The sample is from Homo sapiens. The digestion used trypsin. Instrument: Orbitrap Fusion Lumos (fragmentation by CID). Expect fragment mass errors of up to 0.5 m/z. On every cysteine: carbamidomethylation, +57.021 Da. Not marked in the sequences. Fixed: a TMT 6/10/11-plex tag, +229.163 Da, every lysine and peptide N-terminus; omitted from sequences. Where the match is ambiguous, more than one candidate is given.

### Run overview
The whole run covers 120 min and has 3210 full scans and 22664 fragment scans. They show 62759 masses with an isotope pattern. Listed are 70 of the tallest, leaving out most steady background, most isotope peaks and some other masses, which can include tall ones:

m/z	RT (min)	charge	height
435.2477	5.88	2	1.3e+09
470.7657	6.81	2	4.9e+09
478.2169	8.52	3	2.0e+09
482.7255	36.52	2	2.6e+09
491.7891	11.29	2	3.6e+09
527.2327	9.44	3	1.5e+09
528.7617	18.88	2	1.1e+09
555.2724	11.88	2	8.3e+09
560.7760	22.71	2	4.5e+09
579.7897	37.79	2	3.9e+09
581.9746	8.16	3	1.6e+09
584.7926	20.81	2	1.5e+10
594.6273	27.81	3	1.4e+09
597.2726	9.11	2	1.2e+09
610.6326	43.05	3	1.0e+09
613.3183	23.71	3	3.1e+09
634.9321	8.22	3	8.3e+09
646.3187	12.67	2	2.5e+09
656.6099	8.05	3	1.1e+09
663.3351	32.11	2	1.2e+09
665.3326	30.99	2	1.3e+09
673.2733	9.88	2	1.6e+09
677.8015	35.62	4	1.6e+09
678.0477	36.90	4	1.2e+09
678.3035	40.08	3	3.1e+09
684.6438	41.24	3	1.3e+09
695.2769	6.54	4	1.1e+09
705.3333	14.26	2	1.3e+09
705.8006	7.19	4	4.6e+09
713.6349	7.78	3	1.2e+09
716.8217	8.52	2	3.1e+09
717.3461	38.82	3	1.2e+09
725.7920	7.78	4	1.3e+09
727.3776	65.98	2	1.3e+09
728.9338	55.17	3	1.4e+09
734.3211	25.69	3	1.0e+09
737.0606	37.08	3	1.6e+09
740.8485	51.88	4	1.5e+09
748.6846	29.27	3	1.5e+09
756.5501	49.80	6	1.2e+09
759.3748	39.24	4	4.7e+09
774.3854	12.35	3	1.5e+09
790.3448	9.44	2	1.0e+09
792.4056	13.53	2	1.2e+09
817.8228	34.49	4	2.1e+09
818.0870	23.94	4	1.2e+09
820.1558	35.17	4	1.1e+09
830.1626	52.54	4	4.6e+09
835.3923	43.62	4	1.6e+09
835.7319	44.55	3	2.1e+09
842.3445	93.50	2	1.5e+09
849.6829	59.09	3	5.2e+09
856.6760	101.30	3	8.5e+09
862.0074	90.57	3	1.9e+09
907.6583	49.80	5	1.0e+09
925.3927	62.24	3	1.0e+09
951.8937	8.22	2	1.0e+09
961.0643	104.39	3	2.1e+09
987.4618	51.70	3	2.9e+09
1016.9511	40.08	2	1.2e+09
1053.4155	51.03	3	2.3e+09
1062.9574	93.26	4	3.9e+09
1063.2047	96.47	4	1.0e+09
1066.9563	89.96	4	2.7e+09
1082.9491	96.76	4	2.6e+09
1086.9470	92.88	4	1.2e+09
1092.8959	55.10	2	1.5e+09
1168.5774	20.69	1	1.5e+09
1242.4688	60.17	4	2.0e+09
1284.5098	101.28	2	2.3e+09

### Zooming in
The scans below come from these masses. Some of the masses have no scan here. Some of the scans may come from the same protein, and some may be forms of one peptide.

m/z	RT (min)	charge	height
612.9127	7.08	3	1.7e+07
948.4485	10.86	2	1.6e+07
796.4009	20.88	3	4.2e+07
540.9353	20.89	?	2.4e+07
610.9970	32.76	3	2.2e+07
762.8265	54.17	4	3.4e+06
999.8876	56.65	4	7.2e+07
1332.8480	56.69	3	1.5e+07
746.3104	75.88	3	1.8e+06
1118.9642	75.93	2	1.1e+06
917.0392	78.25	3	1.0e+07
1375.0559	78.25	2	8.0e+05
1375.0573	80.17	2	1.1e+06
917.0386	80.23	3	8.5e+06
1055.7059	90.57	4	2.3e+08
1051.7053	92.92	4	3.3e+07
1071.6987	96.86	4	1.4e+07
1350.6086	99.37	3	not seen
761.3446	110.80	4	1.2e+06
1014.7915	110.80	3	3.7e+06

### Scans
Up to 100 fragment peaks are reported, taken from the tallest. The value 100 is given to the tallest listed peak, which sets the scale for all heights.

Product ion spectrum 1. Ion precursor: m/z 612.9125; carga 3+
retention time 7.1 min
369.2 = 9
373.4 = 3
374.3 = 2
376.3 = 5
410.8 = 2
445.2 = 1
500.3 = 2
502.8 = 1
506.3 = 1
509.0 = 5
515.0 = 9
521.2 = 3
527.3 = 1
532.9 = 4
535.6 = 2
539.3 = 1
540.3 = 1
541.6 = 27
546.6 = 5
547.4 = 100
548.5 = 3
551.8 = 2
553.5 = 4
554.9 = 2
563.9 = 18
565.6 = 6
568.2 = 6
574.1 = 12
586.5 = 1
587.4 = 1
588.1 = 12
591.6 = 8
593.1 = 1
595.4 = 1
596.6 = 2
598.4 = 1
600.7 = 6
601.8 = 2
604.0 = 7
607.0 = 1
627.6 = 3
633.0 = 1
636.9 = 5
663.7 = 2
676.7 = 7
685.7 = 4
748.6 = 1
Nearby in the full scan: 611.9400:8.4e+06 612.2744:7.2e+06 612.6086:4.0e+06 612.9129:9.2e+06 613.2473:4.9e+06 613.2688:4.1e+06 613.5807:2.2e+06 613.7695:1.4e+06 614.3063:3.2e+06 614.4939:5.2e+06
Top candidate: IRHDS(ph)S(ph)DTS(ph)PPR
Estimated confidence: 0.15
Also possible: IRHDSS(ph)DT(ph)S(ph)PPR - 0.10; IRHDS(ph)SDT(ph)S(ph)PPR - 0.05; another sequence or form - 0.70
Protein: BUD13 homolog (BUD13, Q9BRD0), if the peptide is right
Fragment ions (first sequence):
369.2 → y3
600.7 → b7²⁺
685.7 → b9-H3PO4²⁺
551.8 → b7-H3PO4²⁺
410.8 → b5-H3PO4²⁺

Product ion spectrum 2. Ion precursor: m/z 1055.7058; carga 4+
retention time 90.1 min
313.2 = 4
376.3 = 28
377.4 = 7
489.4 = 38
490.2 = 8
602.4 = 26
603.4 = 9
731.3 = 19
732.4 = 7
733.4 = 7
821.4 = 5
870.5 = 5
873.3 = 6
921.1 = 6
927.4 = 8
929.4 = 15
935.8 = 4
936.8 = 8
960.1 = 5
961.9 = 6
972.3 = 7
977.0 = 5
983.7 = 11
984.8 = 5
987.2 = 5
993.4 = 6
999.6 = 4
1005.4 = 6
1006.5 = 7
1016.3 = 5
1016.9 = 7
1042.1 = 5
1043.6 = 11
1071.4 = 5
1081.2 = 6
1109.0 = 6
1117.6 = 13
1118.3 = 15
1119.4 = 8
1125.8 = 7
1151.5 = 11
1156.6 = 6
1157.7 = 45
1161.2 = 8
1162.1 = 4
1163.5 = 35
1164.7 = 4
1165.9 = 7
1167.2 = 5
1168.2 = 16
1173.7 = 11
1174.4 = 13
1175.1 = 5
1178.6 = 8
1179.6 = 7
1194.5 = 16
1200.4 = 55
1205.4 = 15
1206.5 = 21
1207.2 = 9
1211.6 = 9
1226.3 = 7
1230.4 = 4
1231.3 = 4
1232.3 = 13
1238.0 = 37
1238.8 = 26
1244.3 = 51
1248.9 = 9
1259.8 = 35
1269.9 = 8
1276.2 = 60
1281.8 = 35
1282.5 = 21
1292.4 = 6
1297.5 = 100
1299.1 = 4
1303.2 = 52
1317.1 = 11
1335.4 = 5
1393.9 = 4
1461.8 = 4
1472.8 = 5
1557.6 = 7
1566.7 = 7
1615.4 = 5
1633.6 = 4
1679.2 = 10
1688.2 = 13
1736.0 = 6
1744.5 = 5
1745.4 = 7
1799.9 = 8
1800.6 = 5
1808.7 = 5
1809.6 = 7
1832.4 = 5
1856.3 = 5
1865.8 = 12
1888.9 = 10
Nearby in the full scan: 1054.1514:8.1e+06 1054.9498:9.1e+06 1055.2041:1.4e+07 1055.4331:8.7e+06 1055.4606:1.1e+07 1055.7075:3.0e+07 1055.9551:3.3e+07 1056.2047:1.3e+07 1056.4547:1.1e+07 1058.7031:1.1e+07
Top candidate: M(ox)ESEGGAEDS(ph)AEEGDPLDDDVNEDQGDDQLELIK at M+1
Estimated confidence: 0.55
Also possible: M(ox)ES(ph)EGGAEDSAEEGDPLDDDVNEDQGDDQLELIK at M+1 - 0.35
Protein: Heterogeneous nuclear ribonucleoprotein C-like 1 (HNRNPCL1, O60812)
Fragment ions (first sequence):
1200.4 → y19²⁺
489.4 → y2
1238.0 → b21²⁺
1259.8 → y9
376.3 → y1
602.4 → y3
731.3 → y4
1688.2 → b29²⁺
1865.8 → b32²⁺
1151.5 → b9
1679.2 → b29-H2O²⁺
603.4 → y3 M+1
490.2 → y2 M+1
1557.6 → b27-H2O²⁺
732.4 → y4 M+1
1566.7 → b27²⁺

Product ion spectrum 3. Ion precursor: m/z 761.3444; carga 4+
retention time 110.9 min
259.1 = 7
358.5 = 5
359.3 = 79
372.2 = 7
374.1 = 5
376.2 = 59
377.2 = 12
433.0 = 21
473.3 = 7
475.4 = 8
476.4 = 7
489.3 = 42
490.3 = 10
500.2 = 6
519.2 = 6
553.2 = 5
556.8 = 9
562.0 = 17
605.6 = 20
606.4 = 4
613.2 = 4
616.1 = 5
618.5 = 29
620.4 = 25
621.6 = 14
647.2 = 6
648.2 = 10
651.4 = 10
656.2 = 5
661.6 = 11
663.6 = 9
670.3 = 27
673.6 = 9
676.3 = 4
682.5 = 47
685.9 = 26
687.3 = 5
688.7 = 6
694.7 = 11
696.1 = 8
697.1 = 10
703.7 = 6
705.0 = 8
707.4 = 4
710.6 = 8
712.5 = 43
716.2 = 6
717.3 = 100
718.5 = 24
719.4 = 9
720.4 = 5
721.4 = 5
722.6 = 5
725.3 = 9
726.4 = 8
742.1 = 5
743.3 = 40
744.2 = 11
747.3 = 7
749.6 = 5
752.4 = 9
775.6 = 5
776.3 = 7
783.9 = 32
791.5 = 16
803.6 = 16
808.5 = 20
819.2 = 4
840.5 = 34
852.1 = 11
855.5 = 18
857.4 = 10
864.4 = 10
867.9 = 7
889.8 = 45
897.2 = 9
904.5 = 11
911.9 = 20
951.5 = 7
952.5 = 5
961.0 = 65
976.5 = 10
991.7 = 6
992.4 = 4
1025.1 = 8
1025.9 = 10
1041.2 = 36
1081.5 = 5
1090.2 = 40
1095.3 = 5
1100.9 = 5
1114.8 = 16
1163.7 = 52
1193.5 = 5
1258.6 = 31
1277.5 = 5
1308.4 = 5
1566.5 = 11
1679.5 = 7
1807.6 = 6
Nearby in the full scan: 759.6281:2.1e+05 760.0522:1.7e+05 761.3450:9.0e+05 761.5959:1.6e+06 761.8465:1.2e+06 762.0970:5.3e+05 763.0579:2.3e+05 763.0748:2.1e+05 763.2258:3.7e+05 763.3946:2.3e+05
Top candidate: ELS(ph)EES(ph)EDEELQLEEFPMLK
Estimated confidence: 0.99
Protein: DnaJ homolog subfamily C member 2 (DNAJC2, Q99543)
Fragment ions:
717.3 → y4
359.3 → b1 or y4²⁺
961.0 → b13²⁺
376.2 → y1
1163.7 → b16²⁺
682.5 → y9²⁺
489.3 → y2
1090.2 → b15²⁺
1041.2 → b15-H3PO4²⁺
840.5 → b11²⁺
783.9 → b10²⁺
618.5 → y8²⁺
670.3 → b4-H3PO4
620.4 → y3
718.5 → y4 M+1
433.0 → y5²⁺
911.9 → b13-H3PO4²⁺
855.5 → b12-H3PO4²⁺
562.0 → y7²⁺
803.6 → y11²⁺
1114.8 → b16-H3PO4²⁺
791.5 → b11-H3PO4²⁺
377.2 → y1 M+1
1566.5 → b10
904.5 → b12²⁺
1025.9 → b14²⁺
864.4 → y5
976.5 → b14-H3PO4²⁺ or y6-NH3
490.3 → y2 M+1
897.2 → b5
1679.5 → b11
867.9 → y12²⁺
1807.6 → b12
1308.4 → b8

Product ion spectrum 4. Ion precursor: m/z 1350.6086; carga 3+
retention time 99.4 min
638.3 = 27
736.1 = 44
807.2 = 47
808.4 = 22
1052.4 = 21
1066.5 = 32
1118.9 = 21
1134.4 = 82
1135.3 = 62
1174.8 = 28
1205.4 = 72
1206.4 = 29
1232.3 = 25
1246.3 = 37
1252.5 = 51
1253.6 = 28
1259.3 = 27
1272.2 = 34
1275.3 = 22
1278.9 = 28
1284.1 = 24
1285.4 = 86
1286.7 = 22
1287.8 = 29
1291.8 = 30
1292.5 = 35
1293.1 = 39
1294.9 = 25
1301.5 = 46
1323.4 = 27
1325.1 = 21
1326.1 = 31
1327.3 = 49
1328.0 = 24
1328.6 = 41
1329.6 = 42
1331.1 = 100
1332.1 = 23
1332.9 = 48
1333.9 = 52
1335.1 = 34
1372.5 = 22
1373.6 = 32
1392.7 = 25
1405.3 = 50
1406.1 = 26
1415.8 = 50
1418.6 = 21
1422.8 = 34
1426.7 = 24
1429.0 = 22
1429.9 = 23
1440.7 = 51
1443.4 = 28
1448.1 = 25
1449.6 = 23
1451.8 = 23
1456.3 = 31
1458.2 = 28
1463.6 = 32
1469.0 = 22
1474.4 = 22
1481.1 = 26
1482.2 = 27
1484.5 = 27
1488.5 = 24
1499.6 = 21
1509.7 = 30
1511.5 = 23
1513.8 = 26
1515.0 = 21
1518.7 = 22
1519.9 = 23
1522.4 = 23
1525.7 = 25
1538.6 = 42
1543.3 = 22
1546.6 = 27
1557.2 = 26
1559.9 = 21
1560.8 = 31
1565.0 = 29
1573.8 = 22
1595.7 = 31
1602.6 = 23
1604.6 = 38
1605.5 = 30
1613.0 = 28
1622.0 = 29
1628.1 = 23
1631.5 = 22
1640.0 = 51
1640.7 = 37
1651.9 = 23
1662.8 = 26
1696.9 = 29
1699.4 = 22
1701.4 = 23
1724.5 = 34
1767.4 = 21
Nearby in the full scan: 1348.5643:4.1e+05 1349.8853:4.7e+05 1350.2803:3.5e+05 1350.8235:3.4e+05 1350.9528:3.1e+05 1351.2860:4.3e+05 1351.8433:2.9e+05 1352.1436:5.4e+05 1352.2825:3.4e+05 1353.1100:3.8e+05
Top candidate: unassigned

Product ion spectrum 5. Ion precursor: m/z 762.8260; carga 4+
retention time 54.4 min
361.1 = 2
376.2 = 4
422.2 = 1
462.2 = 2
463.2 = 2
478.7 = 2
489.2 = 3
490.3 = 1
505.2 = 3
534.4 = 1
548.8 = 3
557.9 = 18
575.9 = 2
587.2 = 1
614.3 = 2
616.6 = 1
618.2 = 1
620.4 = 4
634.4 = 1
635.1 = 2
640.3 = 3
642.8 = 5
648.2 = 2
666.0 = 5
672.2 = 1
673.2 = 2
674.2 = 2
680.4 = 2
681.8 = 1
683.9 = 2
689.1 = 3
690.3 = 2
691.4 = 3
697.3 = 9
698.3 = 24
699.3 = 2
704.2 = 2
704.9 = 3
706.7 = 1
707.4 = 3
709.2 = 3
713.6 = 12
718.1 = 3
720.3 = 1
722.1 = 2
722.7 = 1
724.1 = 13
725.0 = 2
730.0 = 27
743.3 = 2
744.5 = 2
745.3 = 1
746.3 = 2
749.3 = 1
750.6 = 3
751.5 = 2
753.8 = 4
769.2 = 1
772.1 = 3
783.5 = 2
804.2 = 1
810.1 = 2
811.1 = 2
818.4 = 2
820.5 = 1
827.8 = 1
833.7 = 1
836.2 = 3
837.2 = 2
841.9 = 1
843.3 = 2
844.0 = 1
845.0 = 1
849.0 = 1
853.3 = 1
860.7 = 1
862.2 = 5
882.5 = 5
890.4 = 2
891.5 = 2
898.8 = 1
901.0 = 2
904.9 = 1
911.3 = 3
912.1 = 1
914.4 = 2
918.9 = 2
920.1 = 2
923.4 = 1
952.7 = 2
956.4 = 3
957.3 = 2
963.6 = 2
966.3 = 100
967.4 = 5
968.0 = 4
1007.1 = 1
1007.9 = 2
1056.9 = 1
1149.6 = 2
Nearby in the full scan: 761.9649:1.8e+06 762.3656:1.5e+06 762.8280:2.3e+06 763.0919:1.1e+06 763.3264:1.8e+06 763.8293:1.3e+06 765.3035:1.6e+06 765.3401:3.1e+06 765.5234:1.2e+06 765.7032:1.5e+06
Top candidate: QASASYDS(ph)EEEEEGLPM(ox)SYDEK
Estimated confidence: 0.95
Protein: Bromodomain-containing protein 3 (BRD3, Q15059)
Fragment ions:
698.3 → y10-H2O²⁺
557.9 → y7²⁺
620.4 → y3
376.2 → y1
704.9 → b11-H3PO4²⁺
505.2 → y2
783.5 → y4
901.0 → y13²⁺

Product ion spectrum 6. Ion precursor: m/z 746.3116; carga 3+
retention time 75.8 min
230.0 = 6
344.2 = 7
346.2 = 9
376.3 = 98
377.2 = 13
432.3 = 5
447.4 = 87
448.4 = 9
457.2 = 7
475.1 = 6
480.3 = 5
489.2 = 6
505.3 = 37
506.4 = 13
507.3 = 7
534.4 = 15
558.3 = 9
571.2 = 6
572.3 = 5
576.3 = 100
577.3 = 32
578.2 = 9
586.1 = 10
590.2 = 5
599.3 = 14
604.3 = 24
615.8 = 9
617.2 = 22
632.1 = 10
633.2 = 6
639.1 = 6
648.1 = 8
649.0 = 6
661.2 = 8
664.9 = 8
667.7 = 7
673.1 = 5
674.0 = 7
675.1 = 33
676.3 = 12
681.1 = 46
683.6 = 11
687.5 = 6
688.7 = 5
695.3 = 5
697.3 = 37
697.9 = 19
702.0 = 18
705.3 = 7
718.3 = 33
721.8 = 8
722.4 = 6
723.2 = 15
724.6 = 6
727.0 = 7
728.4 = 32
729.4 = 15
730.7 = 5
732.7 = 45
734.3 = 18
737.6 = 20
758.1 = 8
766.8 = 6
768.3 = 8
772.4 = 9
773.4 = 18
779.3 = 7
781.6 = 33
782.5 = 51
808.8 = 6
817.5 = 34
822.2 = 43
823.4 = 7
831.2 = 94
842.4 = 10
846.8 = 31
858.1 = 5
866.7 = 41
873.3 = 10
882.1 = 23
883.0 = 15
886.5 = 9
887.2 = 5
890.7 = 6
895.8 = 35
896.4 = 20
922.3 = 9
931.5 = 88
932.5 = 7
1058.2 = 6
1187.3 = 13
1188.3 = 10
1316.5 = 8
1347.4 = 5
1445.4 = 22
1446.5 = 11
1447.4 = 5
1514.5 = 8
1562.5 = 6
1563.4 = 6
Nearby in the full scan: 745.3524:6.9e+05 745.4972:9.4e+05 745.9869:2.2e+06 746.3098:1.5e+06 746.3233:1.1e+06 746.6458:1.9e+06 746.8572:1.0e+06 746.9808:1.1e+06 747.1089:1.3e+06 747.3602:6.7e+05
Top candidate: EDAGAVCS(ph)ES(ph)S(ph)VTVK
Estimated confidence: 0.95
Protein: Isoform 6 of T-cell differentiation antigen CD6 (CD6, P30203-6)
Fragment ions:
576.3 → y3
376.3 → y1
831.2 → b12²⁺
931.5 → b14²⁺
732.7 → b11-H3PO4²⁺
822.2 → b12-H2O²⁺
505.3 → y6²⁺
781.6 → b11²⁺
675.1 → y4
577.3 → y3 M+1
846.8 → y12²⁺
604.3 → y8-H3PO4²⁺
377.2 → y1 M+1
676.3 → y4 M+1
842.4 → y5
558.3 → y3-H2O
922.3 → b14-H2O²⁺
772.4 → b6
1562.5 → b11
475.1 → y2
673.1 → b5

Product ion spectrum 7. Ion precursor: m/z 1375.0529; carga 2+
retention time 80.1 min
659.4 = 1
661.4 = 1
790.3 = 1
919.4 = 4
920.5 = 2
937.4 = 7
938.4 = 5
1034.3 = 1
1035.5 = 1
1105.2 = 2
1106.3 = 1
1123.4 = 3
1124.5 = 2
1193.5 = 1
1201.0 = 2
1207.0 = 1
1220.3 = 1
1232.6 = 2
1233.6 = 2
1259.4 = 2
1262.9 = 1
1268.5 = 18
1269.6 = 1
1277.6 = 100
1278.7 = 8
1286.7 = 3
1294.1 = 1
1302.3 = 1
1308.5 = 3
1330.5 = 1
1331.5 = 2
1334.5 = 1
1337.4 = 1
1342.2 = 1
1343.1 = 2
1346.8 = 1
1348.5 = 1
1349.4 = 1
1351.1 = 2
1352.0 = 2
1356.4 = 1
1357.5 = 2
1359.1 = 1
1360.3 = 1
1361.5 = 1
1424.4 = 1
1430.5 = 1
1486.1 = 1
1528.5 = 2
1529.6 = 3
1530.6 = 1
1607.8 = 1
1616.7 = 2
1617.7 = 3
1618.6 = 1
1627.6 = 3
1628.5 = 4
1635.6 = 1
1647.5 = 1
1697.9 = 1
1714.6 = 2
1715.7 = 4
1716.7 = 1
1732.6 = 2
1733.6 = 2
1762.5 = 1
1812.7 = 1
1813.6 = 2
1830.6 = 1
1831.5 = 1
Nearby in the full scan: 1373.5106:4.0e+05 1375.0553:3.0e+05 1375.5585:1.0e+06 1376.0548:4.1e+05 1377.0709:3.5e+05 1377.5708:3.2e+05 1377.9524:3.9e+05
Top candidate: TAAGEYDSVS(ph)ES(ph)EDEEMLEIR
Estimated confidence: 0.85
Also possible: another sequence or form - 0.15
Protein: GTP-binding protein 4 (GTPBP4, Q9BZE4)
Fragment ions:
937.4 → b7
938.4 → b7 M+1
1715.7 → b13
1628.5 → y13-H3PO4 M+1
1627.6 → y13-H3PO4
1123.4 → b9
1617.7 → b13-H3PO4
1714.6 → y14-H3PO4
1124.5 → b9 M+1
1813.6 → b14-NH3
1528.5 → y12-H3PO4
1361.5 → y11-H3PO4
1618.6 → b13-H3PO4 M+1
1716.7 → b13 M+1

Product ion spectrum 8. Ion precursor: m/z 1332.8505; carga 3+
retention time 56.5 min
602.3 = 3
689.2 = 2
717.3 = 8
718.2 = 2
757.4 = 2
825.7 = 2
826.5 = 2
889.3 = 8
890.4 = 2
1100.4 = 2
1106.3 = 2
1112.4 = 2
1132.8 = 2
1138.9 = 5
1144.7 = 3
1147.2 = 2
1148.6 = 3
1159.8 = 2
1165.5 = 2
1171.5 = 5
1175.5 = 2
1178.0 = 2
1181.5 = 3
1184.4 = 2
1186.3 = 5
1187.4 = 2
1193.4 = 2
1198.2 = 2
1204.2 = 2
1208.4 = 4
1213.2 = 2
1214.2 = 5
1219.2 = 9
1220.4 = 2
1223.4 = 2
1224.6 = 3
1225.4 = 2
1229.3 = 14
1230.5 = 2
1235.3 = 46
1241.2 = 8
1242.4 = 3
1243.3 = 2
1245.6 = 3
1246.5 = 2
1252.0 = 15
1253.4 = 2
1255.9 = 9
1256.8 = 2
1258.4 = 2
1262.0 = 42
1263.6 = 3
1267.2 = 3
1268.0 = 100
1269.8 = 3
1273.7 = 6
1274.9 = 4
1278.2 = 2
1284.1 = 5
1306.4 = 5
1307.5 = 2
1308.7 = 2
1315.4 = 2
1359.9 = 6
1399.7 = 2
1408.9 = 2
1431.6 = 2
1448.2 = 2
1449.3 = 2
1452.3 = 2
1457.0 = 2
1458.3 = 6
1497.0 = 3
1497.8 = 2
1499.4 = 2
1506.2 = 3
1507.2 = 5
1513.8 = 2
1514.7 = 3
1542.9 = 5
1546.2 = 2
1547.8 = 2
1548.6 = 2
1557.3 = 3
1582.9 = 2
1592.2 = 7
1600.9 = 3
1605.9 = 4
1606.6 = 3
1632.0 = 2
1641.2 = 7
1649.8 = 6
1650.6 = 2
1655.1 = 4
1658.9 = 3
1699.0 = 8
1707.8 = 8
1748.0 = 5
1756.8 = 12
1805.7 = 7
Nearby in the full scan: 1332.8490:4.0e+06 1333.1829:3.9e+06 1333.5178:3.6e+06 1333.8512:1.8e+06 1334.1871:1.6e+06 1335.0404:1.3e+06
Top candidate: TRDDGDEEGLLT(ph)HS(ph)EEELEHS(ph)QDTDADDGALQ
Estimated confidence: 0.45
Also possible: TRDDGDEEGLLT(ph)HS(ph)EEELEHSQDT(ph)DADDGALQ - 0.30; TRDDGDEEGLLT(ph)HSEEELEHS(ph)QDT(ph)DADDGALQ - 0.15
Protein: RNA-binding protein Raly (RALY, Q9UKM9)
Fragment ions (first sequence):
1235.3 → y21-H3PO4²⁺
1252.0 → b31-H3PO4³⁺
717.3 → b4
889.3 → b6
1699.0 → b27-H3PO4²⁺
1605.9 → b25-H3PO4²⁺
1148.6 → y11
602.3 → b3
1315.4 → y12
1513.8 → b12-H3PO4
718.2 → b4 M+1
890.4 → b6 M+1

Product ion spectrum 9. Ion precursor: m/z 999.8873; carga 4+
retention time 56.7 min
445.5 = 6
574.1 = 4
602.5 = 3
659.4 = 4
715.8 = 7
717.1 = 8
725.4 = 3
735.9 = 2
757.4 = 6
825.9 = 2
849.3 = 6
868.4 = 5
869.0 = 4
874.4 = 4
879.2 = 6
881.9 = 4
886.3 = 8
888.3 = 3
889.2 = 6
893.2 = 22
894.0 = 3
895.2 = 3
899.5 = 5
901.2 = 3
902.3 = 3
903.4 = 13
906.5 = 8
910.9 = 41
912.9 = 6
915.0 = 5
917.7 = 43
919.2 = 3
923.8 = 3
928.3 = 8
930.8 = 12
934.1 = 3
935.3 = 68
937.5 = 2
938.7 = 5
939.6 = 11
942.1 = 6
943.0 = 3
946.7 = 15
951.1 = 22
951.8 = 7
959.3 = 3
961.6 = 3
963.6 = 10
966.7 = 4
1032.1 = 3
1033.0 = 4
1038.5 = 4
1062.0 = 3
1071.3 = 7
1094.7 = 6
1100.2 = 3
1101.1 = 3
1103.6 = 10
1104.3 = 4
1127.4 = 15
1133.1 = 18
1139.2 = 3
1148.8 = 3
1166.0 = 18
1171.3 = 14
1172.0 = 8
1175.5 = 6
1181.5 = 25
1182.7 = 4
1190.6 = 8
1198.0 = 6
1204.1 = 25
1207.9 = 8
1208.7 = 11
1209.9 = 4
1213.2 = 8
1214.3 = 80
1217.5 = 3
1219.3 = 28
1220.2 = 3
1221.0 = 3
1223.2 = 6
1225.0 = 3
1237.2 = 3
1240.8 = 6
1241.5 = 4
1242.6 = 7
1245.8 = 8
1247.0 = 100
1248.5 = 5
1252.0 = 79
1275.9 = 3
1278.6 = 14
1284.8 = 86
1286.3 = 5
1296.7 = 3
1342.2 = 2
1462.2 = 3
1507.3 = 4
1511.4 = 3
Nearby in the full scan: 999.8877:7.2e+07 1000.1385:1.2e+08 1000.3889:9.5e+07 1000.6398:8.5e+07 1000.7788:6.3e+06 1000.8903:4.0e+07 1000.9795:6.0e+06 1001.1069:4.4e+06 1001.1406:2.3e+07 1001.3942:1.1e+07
Top candidate: TRDDGDEEGLLT(ph)HS(ph)EEELEHS(ph)QDTDADDGALQ
Estimated confidence: 0.55
Also possible: TRDDGDEEGLLT(ph)HS(ph)EEELEHSQDT(ph)DADDGALQ - 0.20; another sequence or form - 0.25
Protein: RNA-binding protein Raly (RALY, Q9UKM9), if the peptide is right
Fragment ions (first sequence):
917.7 → b21-H3PO4³⁺
1204.1 → b28³⁺
1127.4 → b26³⁺
903.4 → y16-H2O²⁺
1208.7 → b18²⁺
928.3 → y17-H3PO4²⁺
1038.5 → b16-H3PO4²⁺
1217.5 → y12-H3PO4
825.9 → b13-H3PO4²⁺

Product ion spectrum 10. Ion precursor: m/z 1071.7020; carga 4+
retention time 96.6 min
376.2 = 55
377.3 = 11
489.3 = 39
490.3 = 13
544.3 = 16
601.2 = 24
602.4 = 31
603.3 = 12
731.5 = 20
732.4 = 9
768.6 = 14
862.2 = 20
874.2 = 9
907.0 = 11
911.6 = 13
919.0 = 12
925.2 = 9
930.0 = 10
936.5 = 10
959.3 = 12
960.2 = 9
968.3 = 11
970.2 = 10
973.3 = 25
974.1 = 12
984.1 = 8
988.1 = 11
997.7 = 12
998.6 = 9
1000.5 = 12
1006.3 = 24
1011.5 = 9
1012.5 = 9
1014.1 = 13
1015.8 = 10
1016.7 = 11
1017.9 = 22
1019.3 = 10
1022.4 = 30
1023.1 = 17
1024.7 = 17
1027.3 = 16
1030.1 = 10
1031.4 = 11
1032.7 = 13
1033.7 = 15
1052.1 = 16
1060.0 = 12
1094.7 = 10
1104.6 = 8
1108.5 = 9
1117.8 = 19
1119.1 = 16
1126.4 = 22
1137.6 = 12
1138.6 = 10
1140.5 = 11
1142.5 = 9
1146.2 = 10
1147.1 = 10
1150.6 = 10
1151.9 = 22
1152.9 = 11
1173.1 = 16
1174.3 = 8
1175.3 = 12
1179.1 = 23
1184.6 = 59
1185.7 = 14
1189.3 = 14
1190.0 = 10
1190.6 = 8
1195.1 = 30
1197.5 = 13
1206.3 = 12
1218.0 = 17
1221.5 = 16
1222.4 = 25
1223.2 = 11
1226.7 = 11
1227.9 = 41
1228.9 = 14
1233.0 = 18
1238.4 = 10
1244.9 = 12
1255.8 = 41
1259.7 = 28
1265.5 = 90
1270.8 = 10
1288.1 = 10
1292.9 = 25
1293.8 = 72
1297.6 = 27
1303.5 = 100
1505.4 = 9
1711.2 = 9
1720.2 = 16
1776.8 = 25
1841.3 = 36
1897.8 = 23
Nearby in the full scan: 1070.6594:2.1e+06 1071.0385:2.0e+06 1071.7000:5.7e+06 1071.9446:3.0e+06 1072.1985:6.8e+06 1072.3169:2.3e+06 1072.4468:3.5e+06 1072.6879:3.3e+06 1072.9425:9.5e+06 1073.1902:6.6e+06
Top candidate: MES(ph)EGGAEDS(ph)AEEGDPLDDDVNEDQGDDQLELIK at M+1
Estimated confidence: 0.90
Protein: Heterogeneous nuclear ribonucleoprotein C-like 1 (HNRNPCL1, O60812)
Fragment ions:
1184.6 → y8-H2O
376.2 → y1
489.3 → y2
1841.3 → b31²⁺
602.4 → y3
1259.7 → y9
1776.8 → b30²⁺
731.5 → y4
1720.2 → b29²⁺
1185.7 → y8-H2O M+1
1197.5 → b9-H2O
603.3 → y3 M+1
377.3 → y1 M+1
732.4 → y4 M+1

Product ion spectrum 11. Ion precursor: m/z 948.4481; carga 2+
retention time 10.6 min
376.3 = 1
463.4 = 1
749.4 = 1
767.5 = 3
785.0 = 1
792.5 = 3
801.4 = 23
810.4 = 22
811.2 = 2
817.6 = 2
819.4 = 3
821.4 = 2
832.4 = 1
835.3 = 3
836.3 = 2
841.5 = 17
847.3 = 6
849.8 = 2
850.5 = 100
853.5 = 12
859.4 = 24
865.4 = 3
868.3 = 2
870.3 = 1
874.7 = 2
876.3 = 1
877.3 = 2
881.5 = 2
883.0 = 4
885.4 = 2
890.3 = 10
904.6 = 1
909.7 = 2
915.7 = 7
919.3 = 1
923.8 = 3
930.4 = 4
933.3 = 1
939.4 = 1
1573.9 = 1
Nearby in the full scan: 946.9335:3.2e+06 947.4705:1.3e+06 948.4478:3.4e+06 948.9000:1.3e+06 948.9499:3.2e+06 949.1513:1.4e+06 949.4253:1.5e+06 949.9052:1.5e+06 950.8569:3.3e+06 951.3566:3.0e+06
Top candidate: S(ph)RSRS(ph)PPPVS(ph)K
Estimated confidence: 0.30
Also possible: SRS(ph)RS(ph)PPPVS(ph)K - 0.20; S(ph)RS(ph)RSPPPVS(ph)K - 0.10; S(ph)RS(ph)RS(ph)PPPVSK - 0.05; another sequence or form - 0.35
Protein: Serine/arginine-rich splicing factor 2 (SRSF2, Q01130), if the peptide is right
Fragment ions (first sequence):
915.7 → y6-H2O
835.3 → y6-H3PO4
819.4 → y5-NH3
865.4 → b5-H3PO4
376.3 → y1

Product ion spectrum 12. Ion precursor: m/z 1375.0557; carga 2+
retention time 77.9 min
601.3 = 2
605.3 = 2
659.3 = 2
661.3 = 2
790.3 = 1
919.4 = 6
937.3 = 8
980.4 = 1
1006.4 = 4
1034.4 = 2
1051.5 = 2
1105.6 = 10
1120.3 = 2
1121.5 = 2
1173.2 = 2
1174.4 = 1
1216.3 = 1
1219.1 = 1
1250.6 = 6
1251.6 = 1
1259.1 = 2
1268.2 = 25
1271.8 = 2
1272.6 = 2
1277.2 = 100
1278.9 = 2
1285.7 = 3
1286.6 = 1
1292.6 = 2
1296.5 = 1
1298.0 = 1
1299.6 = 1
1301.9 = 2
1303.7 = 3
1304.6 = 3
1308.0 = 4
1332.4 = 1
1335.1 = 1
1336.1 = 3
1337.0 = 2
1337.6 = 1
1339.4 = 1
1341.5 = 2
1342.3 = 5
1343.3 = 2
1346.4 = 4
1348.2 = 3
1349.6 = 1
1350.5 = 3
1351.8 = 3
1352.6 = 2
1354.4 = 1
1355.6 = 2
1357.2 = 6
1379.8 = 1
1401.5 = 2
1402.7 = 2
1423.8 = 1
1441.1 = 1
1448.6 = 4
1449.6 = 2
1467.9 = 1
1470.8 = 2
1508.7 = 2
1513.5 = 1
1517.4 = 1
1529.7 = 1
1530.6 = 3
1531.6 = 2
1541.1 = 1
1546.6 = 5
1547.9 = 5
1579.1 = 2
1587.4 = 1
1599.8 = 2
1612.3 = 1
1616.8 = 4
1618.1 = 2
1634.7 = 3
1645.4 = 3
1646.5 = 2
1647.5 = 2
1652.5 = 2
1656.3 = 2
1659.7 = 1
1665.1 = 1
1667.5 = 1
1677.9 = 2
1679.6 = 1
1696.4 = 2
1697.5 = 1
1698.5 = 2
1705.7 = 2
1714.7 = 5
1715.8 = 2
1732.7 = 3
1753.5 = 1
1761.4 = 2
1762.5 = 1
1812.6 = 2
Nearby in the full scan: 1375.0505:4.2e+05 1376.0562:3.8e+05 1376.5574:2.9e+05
Top candidate: TAAGEYDS(ph)VS(ph)ESEDEEMLEIR
Estimated confidence: 0.98
Protein: GTP-binding protein 4 (GTPBP4, Q9BZE4)
Fragment ions:
1105.6 → b9-H3PO4
937.3 → b7
1250.6 → y10
1546.6 → y12
1714.7 → y14-H3PO4
1006.4 → b8-H3PO4
1448.6 → y12-H3PO4
1732.7 → b14-H3PO4
1034.4 → y8
1272.6 → b10-H3PO4
1401.5 → b11-H3PO4
659.3 → b5
1715.8 → y14-H3PO4 M+1
1402.7 → b11-H3PO4 M+1
1449.6 → y12-H3PO4 M+1
1251.6 → y10 M+1

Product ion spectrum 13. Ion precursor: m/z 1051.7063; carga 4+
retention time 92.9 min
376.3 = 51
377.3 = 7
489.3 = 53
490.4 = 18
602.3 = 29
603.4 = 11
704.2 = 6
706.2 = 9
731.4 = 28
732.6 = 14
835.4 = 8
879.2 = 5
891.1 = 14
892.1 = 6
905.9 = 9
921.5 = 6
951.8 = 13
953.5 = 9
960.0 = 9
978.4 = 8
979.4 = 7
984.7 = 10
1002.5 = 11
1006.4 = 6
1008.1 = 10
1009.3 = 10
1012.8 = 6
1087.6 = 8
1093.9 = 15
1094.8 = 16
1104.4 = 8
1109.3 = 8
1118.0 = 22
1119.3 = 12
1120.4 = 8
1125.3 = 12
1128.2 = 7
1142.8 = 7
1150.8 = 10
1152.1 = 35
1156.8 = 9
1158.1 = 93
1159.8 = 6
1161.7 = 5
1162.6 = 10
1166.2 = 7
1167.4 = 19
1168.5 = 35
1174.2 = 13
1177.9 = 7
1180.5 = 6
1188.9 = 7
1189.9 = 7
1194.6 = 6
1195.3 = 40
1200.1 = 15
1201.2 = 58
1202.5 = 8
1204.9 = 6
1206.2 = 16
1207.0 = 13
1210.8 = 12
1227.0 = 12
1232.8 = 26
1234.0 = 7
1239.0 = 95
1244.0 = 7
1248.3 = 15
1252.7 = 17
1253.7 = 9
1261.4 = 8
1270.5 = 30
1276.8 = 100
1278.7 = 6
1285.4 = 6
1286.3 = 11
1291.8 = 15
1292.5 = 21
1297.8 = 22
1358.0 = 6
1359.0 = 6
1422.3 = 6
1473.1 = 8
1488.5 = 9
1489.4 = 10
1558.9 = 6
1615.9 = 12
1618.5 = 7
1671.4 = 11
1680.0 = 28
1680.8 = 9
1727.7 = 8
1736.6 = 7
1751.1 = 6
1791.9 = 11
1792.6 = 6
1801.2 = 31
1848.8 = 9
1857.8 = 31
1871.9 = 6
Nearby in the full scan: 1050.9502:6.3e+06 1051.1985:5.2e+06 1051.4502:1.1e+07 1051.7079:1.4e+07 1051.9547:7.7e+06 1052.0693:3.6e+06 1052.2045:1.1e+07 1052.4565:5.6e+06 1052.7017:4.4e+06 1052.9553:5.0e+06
Top candidate: MESEGGAEDS(ph)AEEGDPLDDDVNEDQGDDQLELIK at M+1
Estimated confidence: 0.65
Also possible: MES(ph)EGGAEDSAEEGDPLDDDVNEDQGDDQLELIK at M+1 - 0.25
Protein: Heterogeneous nuclear ribonucleoprotein C-like 1 (HNRNPCL1, O60812)
Fragment ions (first sequence):
489.3 → y2
376.3 → y1
1152.1 → y18²⁺
1801.2 → b31²⁺
602.3 → y3
1680.0 → b29²⁺
731.4 → y4
490.4 → y2 M+1
732.6 → y4 M+1
1615.9 → b28²⁺
1002.5 → b8-H2O
603.4 → y3 M+1
706.2 → b4
1087.6 → y7
1202.5 → y8
377.3 → y1 M+1
1736.6 → b30²⁺
1558.9 → b27²⁺

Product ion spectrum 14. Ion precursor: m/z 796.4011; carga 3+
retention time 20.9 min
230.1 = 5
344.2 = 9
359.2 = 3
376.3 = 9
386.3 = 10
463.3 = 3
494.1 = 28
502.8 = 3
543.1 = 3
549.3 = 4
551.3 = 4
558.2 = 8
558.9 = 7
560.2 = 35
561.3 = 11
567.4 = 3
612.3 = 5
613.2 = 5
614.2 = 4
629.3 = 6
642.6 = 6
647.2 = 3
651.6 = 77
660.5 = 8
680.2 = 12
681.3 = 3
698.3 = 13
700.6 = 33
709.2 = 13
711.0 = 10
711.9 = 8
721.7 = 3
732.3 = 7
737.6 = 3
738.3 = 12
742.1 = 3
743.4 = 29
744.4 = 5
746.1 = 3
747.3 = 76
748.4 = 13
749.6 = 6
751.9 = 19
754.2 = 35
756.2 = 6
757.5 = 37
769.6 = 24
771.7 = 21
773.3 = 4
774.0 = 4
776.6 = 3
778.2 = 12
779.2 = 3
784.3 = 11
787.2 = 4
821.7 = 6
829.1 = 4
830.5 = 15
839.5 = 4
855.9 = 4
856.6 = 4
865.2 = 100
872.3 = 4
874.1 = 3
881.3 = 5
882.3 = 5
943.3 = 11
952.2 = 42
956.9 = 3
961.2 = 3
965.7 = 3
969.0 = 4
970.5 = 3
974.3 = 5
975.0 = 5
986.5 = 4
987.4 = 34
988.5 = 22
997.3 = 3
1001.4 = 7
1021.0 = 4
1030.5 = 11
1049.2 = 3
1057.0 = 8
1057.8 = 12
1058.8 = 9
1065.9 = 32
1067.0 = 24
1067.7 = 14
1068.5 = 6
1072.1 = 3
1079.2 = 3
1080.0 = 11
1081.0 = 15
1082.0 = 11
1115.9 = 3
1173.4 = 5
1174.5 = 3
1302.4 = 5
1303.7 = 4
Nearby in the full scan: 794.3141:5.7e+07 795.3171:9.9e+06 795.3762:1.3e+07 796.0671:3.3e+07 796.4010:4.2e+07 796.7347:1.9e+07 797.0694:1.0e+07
Top candidate: RPMEEDGEEKS(ph)PSK at M+1
Estimated confidence: 0.95
Protein: Interleukin enhancer-binding factor 3 (ILF3, Q12906)
Fragment ions:
865.2 → b11-H3PO4²⁺
651.6 → b9²⁺ or y8-H3PO4²⁺
952.2 → y12²⁺ or y13-H3PO4²⁺
757.5 → y9²⁺
560.2 → y3
987.4 → b6
700.6 → y8²⁺
743.4 → b4
494.1 → b6²⁺ or y5-H3PO4²⁺
988.5 → b6 M+1
830.5 → b10²⁺
709.2 → y9-H3PO4²⁺ or y4-H2O
561.3 → y3 M+1
386.3 → b1
376.3 → y1
629.3 → y4-H3PO4
1173.4 → b8
744.4 → b4 M+1
1302.4 → b9
773.3 → y10-H3PO4²⁺
872.3 → b5
986.5 → y5-H3PO4
956.9 → b13-H3PO4²⁺
359.2 → y1-NH3
1174.5 → b8 M+1
463.3 → y2

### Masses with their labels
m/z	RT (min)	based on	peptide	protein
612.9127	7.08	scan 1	IRHDS(ph)S(ph)DTS(ph)PPR (only a guess)	BUD13, if the peptide is right
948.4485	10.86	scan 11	S(ph)RSRS(ph)PPPVS(ph)K (only a guess)	SRSF2, if the peptide is right
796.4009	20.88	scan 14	RPMEEDGEEKS(ph)PSK at M+1	ILF3
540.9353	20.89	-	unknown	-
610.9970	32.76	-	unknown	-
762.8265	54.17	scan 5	QASASYDS(ph)EEEEEGLPM(ox)SYDEK	BRD3
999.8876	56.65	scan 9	TRDDGDEEGLLT(ph)HS(ph)EEELEHS(ph)QDTDADDGALQ (uncertain)	RALY, if the peptide is right
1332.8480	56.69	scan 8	TRDDGDEEGLLT(ph)HS(ph)EEELEHS(ph)QDTDADDGALQ (site uncertain)	RALY
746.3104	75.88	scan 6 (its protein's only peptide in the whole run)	EDAGAVCS(ph)ES(ph)S(ph)VTVK	CD6 (rests on one peptide)
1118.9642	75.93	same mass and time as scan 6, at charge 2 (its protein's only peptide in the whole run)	EDAGAVCS(ph)ES(ph)S(ph)VTVK	CD6 (rests on one peptide)
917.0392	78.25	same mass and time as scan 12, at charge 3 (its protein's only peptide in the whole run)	TAAGEYDS(ph)VS(ph)ESEDEEMLEIR	GTPBP4 (rests on one peptide)
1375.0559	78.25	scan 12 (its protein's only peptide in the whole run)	TAAGEYDS(ph)VS(ph)ESEDEEMLEIR	GTPBP4 (rests on one peptide)
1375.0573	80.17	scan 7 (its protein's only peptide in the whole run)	TAAGEYDSVS(ph)ES(ph)EDEEMLEIR	GTPBP4 (rests on one peptide)
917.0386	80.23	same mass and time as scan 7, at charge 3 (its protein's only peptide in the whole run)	TAAGEYDSVS(ph)ES(ph)EDEEMLEIR	GTPBP4 (rests on one peptide)
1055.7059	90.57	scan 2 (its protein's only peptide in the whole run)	M(ox)ESEGGAEDS(ph)AEEGDPLDDDVNEDQGDDQLELIK at M+1 (site uncertain)	HNRNPCL1 (rests on one peptide)
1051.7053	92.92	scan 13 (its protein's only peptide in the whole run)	MESEGGAEDS(ph)AEEGDPLDDDVNEDQGDDQLELIK at M+1 (site uncertain)	HNRNPCL1 (rests on one peptide)
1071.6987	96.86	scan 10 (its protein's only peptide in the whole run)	MES(ph)EGGAEDS(ph)AEEGDPLDDDVNEDQGDDQLELIK at M+1	HNRNPCL1 (rests on one peptide)
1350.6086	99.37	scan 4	unknown	-
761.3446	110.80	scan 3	ELS(ph)EES(ph)EDEELQLEEFPMLK	DNAJC2
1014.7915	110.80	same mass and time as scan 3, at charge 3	ELS(ph)EES(ph)EDEELQLEEFPMLK	DNAJC2